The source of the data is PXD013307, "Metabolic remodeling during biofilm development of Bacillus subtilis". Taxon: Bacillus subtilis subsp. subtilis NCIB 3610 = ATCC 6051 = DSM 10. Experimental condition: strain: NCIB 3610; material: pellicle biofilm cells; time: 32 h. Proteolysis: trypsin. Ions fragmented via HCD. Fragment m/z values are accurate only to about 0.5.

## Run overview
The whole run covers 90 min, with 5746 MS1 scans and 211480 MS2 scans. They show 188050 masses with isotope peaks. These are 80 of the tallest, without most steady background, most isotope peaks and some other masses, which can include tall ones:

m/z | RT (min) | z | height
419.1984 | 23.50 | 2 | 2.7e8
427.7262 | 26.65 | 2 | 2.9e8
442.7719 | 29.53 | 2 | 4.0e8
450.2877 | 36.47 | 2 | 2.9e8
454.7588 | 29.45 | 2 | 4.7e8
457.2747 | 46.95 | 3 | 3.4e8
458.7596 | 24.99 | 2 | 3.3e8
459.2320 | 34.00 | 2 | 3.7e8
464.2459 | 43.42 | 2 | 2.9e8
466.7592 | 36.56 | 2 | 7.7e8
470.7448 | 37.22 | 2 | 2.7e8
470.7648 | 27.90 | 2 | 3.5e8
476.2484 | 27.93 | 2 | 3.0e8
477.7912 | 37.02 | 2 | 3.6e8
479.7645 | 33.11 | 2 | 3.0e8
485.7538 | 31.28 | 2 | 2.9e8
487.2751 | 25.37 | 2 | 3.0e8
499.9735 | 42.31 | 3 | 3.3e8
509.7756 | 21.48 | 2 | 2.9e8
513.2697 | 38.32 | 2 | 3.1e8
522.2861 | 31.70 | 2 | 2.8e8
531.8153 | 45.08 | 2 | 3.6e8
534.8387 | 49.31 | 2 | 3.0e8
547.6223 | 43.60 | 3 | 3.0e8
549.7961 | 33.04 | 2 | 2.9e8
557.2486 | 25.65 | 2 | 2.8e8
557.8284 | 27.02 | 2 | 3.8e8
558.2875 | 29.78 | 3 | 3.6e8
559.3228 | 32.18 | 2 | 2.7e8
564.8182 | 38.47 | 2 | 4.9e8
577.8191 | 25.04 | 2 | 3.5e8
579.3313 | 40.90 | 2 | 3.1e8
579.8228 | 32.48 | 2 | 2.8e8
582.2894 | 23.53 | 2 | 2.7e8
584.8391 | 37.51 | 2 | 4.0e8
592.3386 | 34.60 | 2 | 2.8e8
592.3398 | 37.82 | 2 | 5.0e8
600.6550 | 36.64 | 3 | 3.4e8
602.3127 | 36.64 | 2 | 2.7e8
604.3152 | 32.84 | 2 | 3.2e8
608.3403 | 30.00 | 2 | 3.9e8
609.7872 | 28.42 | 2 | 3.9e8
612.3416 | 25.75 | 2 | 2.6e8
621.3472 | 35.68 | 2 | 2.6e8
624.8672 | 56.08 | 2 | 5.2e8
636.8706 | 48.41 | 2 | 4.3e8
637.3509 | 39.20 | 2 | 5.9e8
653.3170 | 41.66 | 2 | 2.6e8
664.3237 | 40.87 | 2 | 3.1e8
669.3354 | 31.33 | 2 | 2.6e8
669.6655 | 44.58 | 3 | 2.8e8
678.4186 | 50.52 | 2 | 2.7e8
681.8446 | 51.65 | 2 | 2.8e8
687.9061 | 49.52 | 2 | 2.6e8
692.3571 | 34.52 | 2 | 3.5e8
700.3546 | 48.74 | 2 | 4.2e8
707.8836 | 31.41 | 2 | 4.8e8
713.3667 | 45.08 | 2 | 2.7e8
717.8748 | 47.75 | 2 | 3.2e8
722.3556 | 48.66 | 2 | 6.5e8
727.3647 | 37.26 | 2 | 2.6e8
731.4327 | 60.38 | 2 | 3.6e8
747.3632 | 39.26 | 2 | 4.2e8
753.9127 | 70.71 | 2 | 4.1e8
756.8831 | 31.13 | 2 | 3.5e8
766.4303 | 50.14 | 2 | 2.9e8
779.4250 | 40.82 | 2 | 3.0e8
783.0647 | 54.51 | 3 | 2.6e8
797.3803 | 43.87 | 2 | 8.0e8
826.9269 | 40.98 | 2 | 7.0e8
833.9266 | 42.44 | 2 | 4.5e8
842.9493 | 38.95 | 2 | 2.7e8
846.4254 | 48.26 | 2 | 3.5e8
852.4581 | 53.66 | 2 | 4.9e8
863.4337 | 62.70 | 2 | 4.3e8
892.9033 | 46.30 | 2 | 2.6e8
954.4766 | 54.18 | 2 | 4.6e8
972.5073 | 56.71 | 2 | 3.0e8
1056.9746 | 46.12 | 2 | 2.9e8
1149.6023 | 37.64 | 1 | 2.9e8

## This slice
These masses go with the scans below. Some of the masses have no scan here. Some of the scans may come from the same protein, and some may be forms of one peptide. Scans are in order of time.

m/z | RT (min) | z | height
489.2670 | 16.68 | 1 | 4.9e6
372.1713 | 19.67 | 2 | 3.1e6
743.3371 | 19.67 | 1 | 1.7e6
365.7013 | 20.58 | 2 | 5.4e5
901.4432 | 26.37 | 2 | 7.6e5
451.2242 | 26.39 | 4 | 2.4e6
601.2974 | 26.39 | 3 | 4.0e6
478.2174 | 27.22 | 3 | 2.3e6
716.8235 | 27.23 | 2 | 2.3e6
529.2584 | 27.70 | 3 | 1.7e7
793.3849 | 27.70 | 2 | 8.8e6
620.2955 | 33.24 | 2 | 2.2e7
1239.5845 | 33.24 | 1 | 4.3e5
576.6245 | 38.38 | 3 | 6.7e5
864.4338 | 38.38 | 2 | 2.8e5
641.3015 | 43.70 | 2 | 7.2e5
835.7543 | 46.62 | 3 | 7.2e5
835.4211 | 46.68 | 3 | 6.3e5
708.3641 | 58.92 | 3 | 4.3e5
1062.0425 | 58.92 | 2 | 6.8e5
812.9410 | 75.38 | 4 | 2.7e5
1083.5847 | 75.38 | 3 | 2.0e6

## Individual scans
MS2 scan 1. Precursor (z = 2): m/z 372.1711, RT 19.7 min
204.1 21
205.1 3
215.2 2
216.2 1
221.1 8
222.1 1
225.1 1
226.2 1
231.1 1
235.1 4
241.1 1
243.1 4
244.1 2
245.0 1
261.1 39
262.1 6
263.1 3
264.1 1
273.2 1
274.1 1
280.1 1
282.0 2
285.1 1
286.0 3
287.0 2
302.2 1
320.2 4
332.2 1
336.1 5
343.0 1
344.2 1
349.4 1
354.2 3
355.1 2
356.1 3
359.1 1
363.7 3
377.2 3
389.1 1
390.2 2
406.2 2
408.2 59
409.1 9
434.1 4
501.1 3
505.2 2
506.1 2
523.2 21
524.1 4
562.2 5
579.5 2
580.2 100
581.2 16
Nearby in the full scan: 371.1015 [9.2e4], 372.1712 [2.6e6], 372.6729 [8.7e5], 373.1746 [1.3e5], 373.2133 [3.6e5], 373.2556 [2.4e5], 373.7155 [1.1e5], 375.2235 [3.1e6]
Fragment matches:
y2 +GK	204.1
y3 +G	261.1
y4 +F	408.2
y5 +D	523.2
y6 +G	580.2
b2 +YG	221.1
b3 +D	336.1
y3-H2O	243.1
y6-H2O	562.2
y4 isotope	409.1
y5 isotope	524.1
y6 isotope	581.2
Call: YGDFGGK, 95%

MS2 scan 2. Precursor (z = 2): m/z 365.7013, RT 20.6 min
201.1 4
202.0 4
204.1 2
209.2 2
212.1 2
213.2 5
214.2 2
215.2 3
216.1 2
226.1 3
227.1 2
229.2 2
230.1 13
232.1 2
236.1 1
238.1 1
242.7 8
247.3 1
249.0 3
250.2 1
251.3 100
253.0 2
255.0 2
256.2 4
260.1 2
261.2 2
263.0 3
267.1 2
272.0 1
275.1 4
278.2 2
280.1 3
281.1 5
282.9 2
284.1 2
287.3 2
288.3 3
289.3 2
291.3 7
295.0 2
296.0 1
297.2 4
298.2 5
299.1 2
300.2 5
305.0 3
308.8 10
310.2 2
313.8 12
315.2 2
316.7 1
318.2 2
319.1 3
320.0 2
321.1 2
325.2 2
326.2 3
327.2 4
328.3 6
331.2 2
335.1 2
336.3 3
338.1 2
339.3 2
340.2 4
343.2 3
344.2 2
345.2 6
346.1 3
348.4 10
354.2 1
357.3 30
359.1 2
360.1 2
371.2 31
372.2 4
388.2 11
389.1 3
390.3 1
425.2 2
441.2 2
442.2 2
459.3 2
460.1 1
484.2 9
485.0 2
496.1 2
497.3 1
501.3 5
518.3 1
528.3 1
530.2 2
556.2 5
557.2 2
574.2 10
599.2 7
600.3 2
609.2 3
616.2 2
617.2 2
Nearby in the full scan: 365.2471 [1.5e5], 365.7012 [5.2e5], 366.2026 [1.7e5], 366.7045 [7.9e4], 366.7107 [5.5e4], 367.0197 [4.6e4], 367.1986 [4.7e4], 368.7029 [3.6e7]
Fragment matches: nothing assigned
Call: unidentified

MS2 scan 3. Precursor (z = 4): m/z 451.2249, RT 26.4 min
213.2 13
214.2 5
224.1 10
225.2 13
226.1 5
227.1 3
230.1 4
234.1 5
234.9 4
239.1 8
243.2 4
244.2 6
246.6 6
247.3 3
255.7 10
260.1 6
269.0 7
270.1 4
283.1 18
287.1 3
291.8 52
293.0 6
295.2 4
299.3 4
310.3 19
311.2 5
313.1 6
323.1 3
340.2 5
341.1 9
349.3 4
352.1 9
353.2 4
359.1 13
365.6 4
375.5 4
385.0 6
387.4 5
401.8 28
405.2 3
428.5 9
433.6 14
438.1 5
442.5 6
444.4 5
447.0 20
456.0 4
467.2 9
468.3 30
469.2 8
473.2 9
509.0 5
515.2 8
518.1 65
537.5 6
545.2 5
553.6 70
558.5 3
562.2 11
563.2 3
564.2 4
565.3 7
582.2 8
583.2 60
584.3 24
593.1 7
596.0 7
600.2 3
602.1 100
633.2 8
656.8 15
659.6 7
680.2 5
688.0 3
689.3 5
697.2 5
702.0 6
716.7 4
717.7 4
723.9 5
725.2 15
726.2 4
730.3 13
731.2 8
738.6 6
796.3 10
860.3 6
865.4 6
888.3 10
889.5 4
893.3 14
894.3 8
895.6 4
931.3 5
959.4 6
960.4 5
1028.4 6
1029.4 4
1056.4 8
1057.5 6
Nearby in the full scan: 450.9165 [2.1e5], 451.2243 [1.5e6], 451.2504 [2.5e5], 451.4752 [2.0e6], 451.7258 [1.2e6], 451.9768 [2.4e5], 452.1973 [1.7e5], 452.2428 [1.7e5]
Fragment matches:
y2 +YK	310.3
y3 +Y	473.2
y7++	518.1
y8++ +A	553.6
y9+++ +P	401.8
b5	600.2
b6 +P	697.2
b2-H2O	224.1
b2-NH3	225.2
b4-H2O	467.2
b4-NH3	468.3
b5-NH3	583.2
b3-H2O or b9-H2O+++	352.1
y4 or y9++	602.1
b11-NH3++ or b11-H2O++	656.8
parent-H2O++++	447.0
b4-NH3 isotope	469.2
b5-NH3 isotope	584.3
Call: QIKDDPAFREEYYK, 99%

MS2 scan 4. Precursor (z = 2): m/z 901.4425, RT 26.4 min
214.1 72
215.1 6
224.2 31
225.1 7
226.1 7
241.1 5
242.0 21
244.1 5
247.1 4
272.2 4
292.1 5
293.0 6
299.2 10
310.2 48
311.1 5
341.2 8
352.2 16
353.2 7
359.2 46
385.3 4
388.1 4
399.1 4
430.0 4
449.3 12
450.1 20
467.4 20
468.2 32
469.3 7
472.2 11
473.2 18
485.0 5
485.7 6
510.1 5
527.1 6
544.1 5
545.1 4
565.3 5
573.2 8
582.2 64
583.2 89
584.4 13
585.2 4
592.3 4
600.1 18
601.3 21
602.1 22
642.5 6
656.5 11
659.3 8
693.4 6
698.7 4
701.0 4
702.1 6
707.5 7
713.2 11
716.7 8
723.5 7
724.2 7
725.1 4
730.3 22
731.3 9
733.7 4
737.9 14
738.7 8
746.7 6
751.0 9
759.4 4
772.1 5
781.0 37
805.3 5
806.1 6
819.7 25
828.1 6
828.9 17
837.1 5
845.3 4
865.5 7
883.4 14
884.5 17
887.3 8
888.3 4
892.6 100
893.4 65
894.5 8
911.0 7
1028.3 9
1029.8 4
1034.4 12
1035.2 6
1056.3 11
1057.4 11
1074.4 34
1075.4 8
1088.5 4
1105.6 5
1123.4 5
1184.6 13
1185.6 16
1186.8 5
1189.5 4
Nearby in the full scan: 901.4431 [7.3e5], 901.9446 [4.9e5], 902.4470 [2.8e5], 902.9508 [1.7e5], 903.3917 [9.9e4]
The same neutral mass as scan 3, in a different charge state and at about the same time. Shared peaks include scan 3's b5, y2 and y3.
Fragment matches:
y2 +YK	310.2
y3 +Y	473.2
y4 +E	602.1
y6 +RE	887.3
y7 +F	1034.4
y8 +A	1105.6
y10++ +DP	659.3
y12++ +KD	781.0
b2 +QI	242.0
b5 +KDD	600.1
y2-H2O	292.1
y2-NH3	293.0
y5-H2O	713.2
y9-H2O	1184.6
b2-H2O	224.2
b3-H2O	352.2
b4-H2O	467.4
b4-NH3	468.2
b5-H2O	582.2
b5-NH3	583.2
a2	214.1
parent-H2O++	892.6
b4-NH3 isotope	469.3
b5-NH3 isotope	584.4
y6 isotope	888.3
y7 isotope	1035.2
Call: QIKDDPAFREEYYK, 99%

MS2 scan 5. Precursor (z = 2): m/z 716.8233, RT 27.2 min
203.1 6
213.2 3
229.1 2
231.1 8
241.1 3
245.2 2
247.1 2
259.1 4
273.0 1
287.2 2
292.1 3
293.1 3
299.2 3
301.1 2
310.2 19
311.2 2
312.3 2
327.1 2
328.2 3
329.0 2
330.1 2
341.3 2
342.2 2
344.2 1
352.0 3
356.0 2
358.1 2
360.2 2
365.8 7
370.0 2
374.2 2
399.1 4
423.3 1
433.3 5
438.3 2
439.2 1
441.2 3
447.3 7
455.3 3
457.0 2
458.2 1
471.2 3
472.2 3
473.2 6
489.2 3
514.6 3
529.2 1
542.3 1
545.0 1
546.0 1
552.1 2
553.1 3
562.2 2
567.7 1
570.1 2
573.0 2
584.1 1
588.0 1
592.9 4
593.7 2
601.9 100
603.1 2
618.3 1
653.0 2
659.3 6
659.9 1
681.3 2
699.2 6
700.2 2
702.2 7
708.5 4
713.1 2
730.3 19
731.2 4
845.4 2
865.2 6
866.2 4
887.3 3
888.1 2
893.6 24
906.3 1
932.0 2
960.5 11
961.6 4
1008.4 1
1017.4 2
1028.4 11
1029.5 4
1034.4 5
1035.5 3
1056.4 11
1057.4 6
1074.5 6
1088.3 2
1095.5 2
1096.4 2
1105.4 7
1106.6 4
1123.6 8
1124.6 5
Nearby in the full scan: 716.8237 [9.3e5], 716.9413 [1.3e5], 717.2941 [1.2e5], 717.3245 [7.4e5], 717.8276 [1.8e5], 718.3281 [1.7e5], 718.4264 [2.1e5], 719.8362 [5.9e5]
Compared with scan 4, this peptide measures about 369.24 Da lighter. The peaks in common include scan 4's y2, y3, y6 and y7. Moved by the same mass: that scan's b5 to 231.1 (b2 here).
Fragment matches:
y2 +YK	310.2
y3 +Y	473.2
y6 +REE	887.3
y7 +F	1034.4
y9++ +PA	601.9
b2 +DD	231.1
b3 +P	328.2
b4 +A	399.1
b6 +FR	702.2
b8 +EE	960.5
b9 +Y	1123.6
y2-H2O	292.1
y7-NH3	1017.4
a2	203.1
b8 isotope	961.6
y7 isotope	1035.5
b9 isotope	1124.6
Call: DDPAFREEYYK, 99%

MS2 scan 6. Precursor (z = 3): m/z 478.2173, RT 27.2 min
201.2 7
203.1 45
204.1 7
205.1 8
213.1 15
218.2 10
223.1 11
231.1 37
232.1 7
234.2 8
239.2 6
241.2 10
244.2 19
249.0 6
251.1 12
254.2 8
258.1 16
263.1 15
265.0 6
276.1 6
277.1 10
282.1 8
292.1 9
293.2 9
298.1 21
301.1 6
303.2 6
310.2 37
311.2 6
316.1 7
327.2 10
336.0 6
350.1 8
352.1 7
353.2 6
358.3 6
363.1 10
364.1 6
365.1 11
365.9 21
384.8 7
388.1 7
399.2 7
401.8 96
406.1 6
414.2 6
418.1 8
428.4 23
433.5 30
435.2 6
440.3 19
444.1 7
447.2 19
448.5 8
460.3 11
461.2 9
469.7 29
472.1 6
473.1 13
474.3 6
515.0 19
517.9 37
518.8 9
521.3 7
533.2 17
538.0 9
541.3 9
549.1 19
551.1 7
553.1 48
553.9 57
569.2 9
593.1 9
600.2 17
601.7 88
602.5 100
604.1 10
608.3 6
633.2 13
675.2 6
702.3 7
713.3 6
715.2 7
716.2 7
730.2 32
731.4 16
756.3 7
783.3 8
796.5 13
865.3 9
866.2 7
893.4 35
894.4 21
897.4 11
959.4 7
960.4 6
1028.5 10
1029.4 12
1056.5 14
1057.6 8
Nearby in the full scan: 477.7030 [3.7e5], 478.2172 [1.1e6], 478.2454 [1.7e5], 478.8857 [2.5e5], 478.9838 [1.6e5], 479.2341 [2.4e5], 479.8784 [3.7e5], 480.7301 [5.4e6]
The same neutral mass as scan 5, in a different charge state and at about the same time. The peaks in common include scan 5's b2, b4, b6, y2, y3 and y9++.
Fragment matches:
y2 +YK	310.2
y3 +Y	473.1
y4 +E	602.5
y7++ +FRE	517.9
y8++ +A	553.1
y9++ +P	601.7
y9+++	401.8
b2 +DD	231.1
b4 +PA	399.2
b6 +FR	702.3
b2-H2O	213.1
a2	203.1
Call: DDPAFREEYYK, 99%

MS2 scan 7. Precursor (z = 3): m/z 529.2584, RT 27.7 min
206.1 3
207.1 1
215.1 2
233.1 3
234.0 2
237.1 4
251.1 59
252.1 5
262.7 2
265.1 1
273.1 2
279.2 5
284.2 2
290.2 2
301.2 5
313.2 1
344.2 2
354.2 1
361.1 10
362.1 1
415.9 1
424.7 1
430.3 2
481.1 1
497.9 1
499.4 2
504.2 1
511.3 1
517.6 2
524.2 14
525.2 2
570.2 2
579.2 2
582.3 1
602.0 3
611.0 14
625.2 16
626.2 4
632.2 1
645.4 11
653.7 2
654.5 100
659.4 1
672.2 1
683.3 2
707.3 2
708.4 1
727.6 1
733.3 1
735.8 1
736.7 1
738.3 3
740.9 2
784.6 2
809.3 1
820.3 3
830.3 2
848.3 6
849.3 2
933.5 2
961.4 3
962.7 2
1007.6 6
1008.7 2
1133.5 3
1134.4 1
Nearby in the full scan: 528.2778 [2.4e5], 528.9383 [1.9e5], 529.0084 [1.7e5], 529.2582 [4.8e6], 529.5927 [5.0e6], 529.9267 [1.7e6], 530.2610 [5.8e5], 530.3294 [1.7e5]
Fragment matches:
y3 +ADR	361.1
y4 +Y	524.2
y5 +T	625.2
y6 +L	738.3
y9 +PTA	1007.6
y11++ +GR	611.0
y12++ +S	654.5
b2 +DY	279.2
b8	848.3
b9 +L	961.4
y2-NH3	273.1
y12-H2O++	645.4
a2	251.1
y3 isotope	362.1
y4 isotope	525.2
y5 isotope	626.2
b8 isotope	849.3
y9 isotope	1008.7
Call: DYSGRPTALTYADR, 99%

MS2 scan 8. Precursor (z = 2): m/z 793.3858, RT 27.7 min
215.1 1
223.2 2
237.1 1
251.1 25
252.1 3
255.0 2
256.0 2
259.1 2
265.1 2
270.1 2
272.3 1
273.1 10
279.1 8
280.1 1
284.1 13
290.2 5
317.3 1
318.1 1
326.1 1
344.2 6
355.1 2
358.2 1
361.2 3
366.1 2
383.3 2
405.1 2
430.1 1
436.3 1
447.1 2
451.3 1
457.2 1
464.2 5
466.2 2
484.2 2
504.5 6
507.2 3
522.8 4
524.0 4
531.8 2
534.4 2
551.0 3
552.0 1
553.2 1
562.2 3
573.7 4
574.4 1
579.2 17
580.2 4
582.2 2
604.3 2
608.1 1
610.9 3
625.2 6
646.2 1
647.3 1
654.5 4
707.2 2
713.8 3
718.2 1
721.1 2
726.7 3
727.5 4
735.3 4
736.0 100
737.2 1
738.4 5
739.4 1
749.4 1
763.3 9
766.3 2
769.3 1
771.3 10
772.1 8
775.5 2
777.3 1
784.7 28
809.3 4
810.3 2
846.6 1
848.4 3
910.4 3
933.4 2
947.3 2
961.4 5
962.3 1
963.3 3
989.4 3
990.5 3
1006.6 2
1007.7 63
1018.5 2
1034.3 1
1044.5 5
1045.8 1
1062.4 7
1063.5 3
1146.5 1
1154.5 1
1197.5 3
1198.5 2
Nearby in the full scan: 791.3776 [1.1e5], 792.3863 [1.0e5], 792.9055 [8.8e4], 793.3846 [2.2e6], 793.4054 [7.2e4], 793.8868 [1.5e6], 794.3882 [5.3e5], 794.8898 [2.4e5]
Same neutral mass as scan 7, at another charge and at about the same time. Recurring here: scan 7's b8, b9, y3, y4, y5, y6, y9 and y11++.
Fragment matches:
y2 +DR	290.2
y3 +A	361.2
y4 +Y	524.0
y5 +T	625.2
y6 +L	738.4
y7 +A	809.3
y8 +T	910.4
y9 +P	1007.7
y10++ +R	582.2
y11++ +G	610.9
y13++ +YS	736.0
b2 +DY	279.1
b3 +S	366.1
b5 +GR	579.2
b8 +PTA	848.4
b9 +L	961.4
b10 +T	1062.4
y2-NH3	273.1
y3-NH3	344.2
y4-NH3	507.2
y9-H2O	989.4
y9-NH3	990.5
b5-NH3	562.2
b10-H2O	1044.5
a2	251.1
a11	1197.5
b5 isotope	580.2
y6 isotope	739.4
y7 isotope	810.3
b9 isotope	962.3
b10 isotope	1063.5
Call: DYSGRPTALTYADR, 99%

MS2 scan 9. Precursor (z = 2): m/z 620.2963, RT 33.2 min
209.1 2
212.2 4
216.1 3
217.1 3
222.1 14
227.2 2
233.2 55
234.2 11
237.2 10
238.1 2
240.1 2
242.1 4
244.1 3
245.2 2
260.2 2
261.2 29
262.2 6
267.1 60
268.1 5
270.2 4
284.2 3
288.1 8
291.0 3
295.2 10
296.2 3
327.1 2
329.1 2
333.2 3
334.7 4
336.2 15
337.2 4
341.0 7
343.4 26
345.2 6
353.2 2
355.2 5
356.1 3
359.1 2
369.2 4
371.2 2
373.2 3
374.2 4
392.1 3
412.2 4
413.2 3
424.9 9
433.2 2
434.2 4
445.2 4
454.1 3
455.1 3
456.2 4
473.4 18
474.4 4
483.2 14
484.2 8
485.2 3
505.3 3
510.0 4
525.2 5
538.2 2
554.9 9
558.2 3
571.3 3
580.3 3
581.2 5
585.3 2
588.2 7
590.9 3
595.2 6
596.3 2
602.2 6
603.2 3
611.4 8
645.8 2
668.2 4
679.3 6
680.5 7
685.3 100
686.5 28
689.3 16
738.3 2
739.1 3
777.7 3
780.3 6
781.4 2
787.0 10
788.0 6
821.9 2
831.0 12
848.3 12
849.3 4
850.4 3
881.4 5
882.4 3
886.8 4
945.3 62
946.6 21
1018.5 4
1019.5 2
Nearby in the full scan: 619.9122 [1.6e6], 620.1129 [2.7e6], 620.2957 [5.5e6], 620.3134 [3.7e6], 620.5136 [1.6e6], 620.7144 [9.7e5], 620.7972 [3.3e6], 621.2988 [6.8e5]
Fragment matches:
y3 +IGR	345.2
y5 +NE	588.2
y6 +P	685.3
y6++	343.4
y7 +Y	848.3
y7++	424.9
y8 +P	945.3
y8++	473.4
b3 +MYP	392.1
y3-H2O	327.1
y6-NH3	668.2
a2	267.1
y9++ or b4	554.9
parent-H2O++	611.4
y6 isotope	686.5
y7 isotope	849.3
Call: MYPYPNEIGR, 99%

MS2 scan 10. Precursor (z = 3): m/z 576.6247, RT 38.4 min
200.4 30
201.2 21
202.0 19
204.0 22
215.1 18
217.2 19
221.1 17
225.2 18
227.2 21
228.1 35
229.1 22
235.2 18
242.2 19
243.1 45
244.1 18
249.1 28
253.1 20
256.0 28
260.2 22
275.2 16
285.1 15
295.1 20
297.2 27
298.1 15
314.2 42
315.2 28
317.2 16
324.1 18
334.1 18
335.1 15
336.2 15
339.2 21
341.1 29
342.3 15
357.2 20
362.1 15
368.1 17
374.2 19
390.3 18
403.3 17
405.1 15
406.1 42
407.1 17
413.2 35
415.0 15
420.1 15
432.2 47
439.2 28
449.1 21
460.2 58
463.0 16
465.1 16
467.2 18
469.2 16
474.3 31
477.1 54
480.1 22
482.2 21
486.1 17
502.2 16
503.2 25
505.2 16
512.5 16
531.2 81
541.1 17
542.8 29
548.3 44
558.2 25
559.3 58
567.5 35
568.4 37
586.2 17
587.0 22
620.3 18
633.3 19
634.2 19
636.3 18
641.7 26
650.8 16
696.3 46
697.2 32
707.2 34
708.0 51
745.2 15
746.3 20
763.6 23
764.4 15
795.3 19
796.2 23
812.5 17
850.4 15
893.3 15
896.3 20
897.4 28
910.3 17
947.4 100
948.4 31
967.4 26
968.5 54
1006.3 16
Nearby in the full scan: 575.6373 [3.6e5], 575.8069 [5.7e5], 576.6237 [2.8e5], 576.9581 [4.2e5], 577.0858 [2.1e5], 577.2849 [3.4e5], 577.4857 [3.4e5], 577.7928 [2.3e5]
Fragment matches:
y5	620.3
y7 +MV	850.4
y8 +P	947.4
y8++	474.3
y9++ +H	542.8
y10++ +S	586.2
y11++ +E	650.8
y12++ +I	707.2
b9++	505.2
b3-H2O	297.2
y8 isotope	948.4
Call: NSIIESHPMVLNSMR, 90%

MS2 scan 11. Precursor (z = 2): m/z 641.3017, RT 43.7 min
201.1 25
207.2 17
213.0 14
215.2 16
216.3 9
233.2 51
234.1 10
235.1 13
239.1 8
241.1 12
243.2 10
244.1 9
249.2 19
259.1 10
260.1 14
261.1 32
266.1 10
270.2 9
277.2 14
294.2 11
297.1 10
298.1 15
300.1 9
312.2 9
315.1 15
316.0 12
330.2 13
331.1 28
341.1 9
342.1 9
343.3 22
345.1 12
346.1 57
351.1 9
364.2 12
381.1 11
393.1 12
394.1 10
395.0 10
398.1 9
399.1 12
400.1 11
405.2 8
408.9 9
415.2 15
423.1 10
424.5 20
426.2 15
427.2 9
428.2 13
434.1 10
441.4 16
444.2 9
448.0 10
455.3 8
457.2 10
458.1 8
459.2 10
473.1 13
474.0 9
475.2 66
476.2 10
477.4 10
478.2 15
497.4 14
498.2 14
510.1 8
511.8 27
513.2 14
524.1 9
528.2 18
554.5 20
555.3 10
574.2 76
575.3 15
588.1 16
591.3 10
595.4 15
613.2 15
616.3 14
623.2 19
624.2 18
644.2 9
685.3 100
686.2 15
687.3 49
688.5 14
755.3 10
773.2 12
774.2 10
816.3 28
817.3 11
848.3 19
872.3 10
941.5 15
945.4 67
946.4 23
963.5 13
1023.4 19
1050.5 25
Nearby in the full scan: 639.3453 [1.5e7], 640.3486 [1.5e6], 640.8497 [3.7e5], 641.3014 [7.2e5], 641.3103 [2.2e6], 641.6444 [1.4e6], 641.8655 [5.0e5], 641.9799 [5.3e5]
Relative to scan 9, this peptide measures about 42.01 Da heavier. The peaks in common include scan 9's y3, y5, y6, y7 and y8. Shifted by that mass: scan 9's b3 to 434.1.
Fragment matches:
y3 +IGR	345.1
y5 +NE	588.1
y6 +P	685.3
y7 +Y	848.3
y8 +P	945.4
b3 +(ac)-MYP	434.1
y6 isotope	686.2
y8 isotope	946.4
Call: (ac)-MYPYPNEIGR, 99%

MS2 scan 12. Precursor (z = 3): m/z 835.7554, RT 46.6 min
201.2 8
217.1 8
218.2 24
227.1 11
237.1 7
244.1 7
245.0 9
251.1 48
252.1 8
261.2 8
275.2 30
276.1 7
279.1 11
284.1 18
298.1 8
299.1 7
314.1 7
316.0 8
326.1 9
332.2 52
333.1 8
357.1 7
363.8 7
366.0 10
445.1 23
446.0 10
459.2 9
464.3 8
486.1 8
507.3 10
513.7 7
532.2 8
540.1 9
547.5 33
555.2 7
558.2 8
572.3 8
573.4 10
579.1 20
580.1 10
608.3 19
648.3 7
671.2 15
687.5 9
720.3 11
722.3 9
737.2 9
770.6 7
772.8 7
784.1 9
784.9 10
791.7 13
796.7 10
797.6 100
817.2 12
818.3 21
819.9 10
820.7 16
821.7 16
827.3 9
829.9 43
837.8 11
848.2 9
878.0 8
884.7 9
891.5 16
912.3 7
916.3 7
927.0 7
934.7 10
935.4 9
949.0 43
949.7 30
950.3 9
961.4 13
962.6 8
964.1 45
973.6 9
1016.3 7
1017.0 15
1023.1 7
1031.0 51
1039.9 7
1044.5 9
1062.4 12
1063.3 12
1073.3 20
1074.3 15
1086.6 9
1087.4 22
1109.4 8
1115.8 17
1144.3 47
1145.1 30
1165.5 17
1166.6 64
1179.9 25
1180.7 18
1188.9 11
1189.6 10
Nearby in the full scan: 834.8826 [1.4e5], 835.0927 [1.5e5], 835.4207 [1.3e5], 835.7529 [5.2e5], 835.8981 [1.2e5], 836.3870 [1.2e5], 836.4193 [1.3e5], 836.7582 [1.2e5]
Fragment matches:
y2 +AK	218.2
y3 +G	275.2
y4 +G	332.2
y5 +L	445.1
y6 +Y	608.3
y10++	547.5
y13++ +YAD	722.3
b2 +DY	279.1
b3 +S	366.0
b5 +GR	579.1
b9	961.4
b10 +T	1062.4
b14++	784.9
b16++ +VT	884.7
b17++ +E	949.0
b18++ +Y	1031.0
b20++ +LG	1115.8
b21++ +G	1144.3
b22++ +A	1179.9
y4-H2O	314.1
y7-NH3	720.3
b10-H2O	1044.5
a2	251.1
a6	648.3
b5 isotope	580.1
b9 isotope	962.6
Call: DYSGRPTALTYADRVTEYLGGAK via the M+1 peak, 99%

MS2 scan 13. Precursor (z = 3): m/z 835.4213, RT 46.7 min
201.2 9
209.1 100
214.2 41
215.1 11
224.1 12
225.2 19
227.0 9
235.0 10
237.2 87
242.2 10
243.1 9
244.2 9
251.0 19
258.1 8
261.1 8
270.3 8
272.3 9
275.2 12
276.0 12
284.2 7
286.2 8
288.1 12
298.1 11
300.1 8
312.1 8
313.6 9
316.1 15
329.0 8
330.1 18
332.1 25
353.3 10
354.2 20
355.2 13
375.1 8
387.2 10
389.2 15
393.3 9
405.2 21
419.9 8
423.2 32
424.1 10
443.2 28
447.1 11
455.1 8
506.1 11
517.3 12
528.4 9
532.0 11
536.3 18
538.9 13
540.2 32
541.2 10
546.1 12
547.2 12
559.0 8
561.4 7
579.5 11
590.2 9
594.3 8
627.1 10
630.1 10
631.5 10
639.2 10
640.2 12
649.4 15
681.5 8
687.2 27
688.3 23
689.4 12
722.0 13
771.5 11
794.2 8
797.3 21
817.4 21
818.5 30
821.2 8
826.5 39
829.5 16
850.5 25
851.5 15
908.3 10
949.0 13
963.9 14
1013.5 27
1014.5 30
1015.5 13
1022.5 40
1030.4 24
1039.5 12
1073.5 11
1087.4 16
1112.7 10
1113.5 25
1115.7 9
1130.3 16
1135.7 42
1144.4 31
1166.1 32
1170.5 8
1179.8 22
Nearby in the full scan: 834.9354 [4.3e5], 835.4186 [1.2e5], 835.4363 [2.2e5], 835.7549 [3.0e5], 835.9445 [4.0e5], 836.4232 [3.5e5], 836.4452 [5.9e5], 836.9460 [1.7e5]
Fragment matches:
y3 +GAK	275.2
y4 +G	332.1
y8++	419.9
y13++	722.0
y18++	963.9
y21++ +SGR	1113.5
b4	423.2
b7++ +RPT	389.2
b10++ +ALT	532.0
b17++	949.0
b19++ +YL	1087.4
b20++ +G	1115.7
b21++ +G	1144.4
b22++ +A	1179.8
y2-NH3	201.2
b2-H2O	261.1
b4-H2O	405.2
b5-H2O	561.4
a2	251.0
b4 isotope	424.1
Call: DYSGRPTALTYADRVTEYLGGAK, 99%

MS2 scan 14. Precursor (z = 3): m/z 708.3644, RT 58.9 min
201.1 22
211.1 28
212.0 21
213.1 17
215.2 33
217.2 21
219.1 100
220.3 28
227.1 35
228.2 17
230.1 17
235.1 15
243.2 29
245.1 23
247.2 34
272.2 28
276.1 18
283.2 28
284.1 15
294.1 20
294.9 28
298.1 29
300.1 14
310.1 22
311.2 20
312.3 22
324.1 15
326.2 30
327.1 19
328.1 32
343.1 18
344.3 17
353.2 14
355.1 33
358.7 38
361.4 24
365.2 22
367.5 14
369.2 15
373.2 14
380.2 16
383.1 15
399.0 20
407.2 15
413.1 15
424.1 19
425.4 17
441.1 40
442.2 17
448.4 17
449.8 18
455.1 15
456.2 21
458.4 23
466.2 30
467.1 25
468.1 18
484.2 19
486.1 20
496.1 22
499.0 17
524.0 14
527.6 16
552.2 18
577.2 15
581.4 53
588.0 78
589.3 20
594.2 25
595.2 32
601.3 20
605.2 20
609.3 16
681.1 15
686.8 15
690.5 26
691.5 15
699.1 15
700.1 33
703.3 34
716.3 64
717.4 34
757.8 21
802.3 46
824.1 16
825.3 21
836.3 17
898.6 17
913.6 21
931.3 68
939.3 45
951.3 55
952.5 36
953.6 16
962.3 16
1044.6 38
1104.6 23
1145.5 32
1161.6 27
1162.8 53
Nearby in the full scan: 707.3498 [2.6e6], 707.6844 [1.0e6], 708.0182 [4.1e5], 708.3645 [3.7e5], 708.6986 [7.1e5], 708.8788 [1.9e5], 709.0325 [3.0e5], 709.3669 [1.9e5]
Fragment matches:
y2 +FK	294.1
y3 +A	365.2
y4 +T	466.2
y5 +Q	594.2
y7 +EI	836.3
y8 +D	951.3
y10 +PL	1161.6
y10++	581.4
y16++	939.3
b2 +FV	247.2
y2-H2O	276.1
b3-H2O	326.2
a2	219.1
y8 isotope	952.5
Call: FVPETLM(ox)QPLDEIQTAFK, 95%

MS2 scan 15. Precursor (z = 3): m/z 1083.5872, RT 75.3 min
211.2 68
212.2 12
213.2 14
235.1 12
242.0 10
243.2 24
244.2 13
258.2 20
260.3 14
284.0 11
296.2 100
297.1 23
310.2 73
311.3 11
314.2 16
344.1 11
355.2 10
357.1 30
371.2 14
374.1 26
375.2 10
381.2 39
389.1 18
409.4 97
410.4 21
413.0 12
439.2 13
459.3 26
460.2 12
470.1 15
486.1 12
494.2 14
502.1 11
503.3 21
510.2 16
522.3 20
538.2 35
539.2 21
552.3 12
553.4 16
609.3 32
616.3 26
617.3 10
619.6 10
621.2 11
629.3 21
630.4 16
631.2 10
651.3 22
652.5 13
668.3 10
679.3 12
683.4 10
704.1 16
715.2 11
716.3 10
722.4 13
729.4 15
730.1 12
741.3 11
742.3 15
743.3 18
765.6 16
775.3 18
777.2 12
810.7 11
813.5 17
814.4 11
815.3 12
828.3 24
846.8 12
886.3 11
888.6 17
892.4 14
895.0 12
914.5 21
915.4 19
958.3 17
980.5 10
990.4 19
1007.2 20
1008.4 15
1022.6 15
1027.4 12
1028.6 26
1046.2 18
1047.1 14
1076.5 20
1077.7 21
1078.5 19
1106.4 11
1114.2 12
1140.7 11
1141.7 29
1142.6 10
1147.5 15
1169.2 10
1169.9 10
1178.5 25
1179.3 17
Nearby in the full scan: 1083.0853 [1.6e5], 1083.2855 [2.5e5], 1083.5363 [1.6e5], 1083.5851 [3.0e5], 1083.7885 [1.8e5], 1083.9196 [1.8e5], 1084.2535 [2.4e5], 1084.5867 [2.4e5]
Fragment matches:
y2 +IK	260.3
y4 +EN	503.3
y5 +L	616.3
y6 +L	729.4
y17++	1007.2
y19++ +TI	1114.2
b2 +IP	211.2
b3 +V	310.2
b4 +V	409.4
b5 +L	522.3
b6 +E	651.3
b7 +A	722.4
b10 +GDQ	1022.6
y2-NH3	243.2
b4 isotope	410.4
y5 isotope	617.3
Call: IPVVLEAGDQTIELAGLHEELEYLLENIK, 99%

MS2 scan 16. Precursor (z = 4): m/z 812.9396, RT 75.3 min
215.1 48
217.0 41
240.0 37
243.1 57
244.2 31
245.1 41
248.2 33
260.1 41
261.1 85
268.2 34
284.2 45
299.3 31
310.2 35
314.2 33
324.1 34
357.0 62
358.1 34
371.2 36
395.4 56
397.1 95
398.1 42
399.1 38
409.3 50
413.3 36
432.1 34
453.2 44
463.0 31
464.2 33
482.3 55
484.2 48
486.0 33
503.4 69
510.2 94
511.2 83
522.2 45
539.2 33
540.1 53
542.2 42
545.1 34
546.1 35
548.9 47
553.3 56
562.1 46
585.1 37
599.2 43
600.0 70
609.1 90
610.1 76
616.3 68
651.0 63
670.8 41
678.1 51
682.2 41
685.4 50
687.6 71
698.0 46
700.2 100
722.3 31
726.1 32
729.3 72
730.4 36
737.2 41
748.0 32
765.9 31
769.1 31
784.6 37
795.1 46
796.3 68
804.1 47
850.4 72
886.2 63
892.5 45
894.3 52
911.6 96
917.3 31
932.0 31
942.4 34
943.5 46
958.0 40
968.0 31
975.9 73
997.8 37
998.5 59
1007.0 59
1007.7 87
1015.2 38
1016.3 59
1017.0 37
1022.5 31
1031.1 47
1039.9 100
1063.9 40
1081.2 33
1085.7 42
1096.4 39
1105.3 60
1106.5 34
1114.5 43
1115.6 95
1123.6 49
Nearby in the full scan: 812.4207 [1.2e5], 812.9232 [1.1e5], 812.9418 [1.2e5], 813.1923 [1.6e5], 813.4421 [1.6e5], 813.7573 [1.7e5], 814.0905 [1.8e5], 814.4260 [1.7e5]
Same neutral mass as scan 15, in a different charge state and at about the same time. The peaks in common include scan 15's b5, b7, b10, y2, y4, y5, y6 and y17++.
Fragment matches:
y2 +IK	260.1
y4 +EN	503.4
y5 +L	616.3
y6 +L	729.3
y7 +Y	892.5
y14++	850.4
y15++ +A	886.2
y16++ +L	942.4
y17++ +E	1007.0
b3 +IPV	310.2
b4 +V	409.3
b5 +L	522.2
b7 +EA	722.3
b10 +GDQ	1022.5
b11 +T	1123.6
b16++	804.1
b21++ or y19++	1114.5
y6 isotope	730.4
Call: IPVVLEAGDQTIELAGLHEELEYLLENIK, 99%

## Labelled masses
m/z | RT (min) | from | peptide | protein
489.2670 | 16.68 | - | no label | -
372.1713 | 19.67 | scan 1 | YGDFGGK | trpB
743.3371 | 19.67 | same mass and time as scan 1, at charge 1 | YGDFGGK | trpB
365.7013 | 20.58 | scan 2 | no label | -
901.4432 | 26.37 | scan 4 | QIKDDPAFREEYYK | trpB
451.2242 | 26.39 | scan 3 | QIKDDPAFREEYYK | trpB
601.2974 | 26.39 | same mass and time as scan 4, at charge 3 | QIKDDPAFREEYYK | trpB
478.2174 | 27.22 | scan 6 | DDPAFREEYYK | trpB
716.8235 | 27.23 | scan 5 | DDPAFREEYYK | trpB
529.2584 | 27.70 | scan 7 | DYSGRPTALTYADR | trpB
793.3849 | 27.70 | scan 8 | DYSGRPTALTYADR | trpB
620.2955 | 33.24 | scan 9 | MYPYPNEIGR | trpB
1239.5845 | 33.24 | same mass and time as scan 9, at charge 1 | MYPYPNEIGR | trpB
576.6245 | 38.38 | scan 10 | NSIIESHPMVLNSMR | xylR
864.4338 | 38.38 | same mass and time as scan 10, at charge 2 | NSIIESHPMVLNSMR | xylR
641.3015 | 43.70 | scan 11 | (ac)-MYPYPNEIGR | trpB
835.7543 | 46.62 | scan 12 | DYSGRPTALTYADRVTEYLGGAK via the M+1 peak | trpB
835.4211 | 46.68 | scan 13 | DYSGRPTALTYADRVTEYLGGAK | trpB
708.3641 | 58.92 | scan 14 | FVPETLM(ox)QPLDEIQTAFK | trpB
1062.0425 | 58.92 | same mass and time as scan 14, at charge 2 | FVPETLM(ox)QPLDEIQTAFK | trpB
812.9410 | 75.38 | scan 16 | IPVVLEAGDQTIELAGLHEELEYLLENIK | yjbL
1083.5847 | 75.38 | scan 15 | IPVVLEAGDQTIELAGLHEELEYLLENIK | yjbL

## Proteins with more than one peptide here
- Scans 1, 3, 4, 5, 6, 7, 8, 9, 11, 12, 13 and 14: 7 peptides of Tryptophan synthase beta chain (trpB, P07600). These scans cover residues 1-49 and 53-75 of its 400 residues.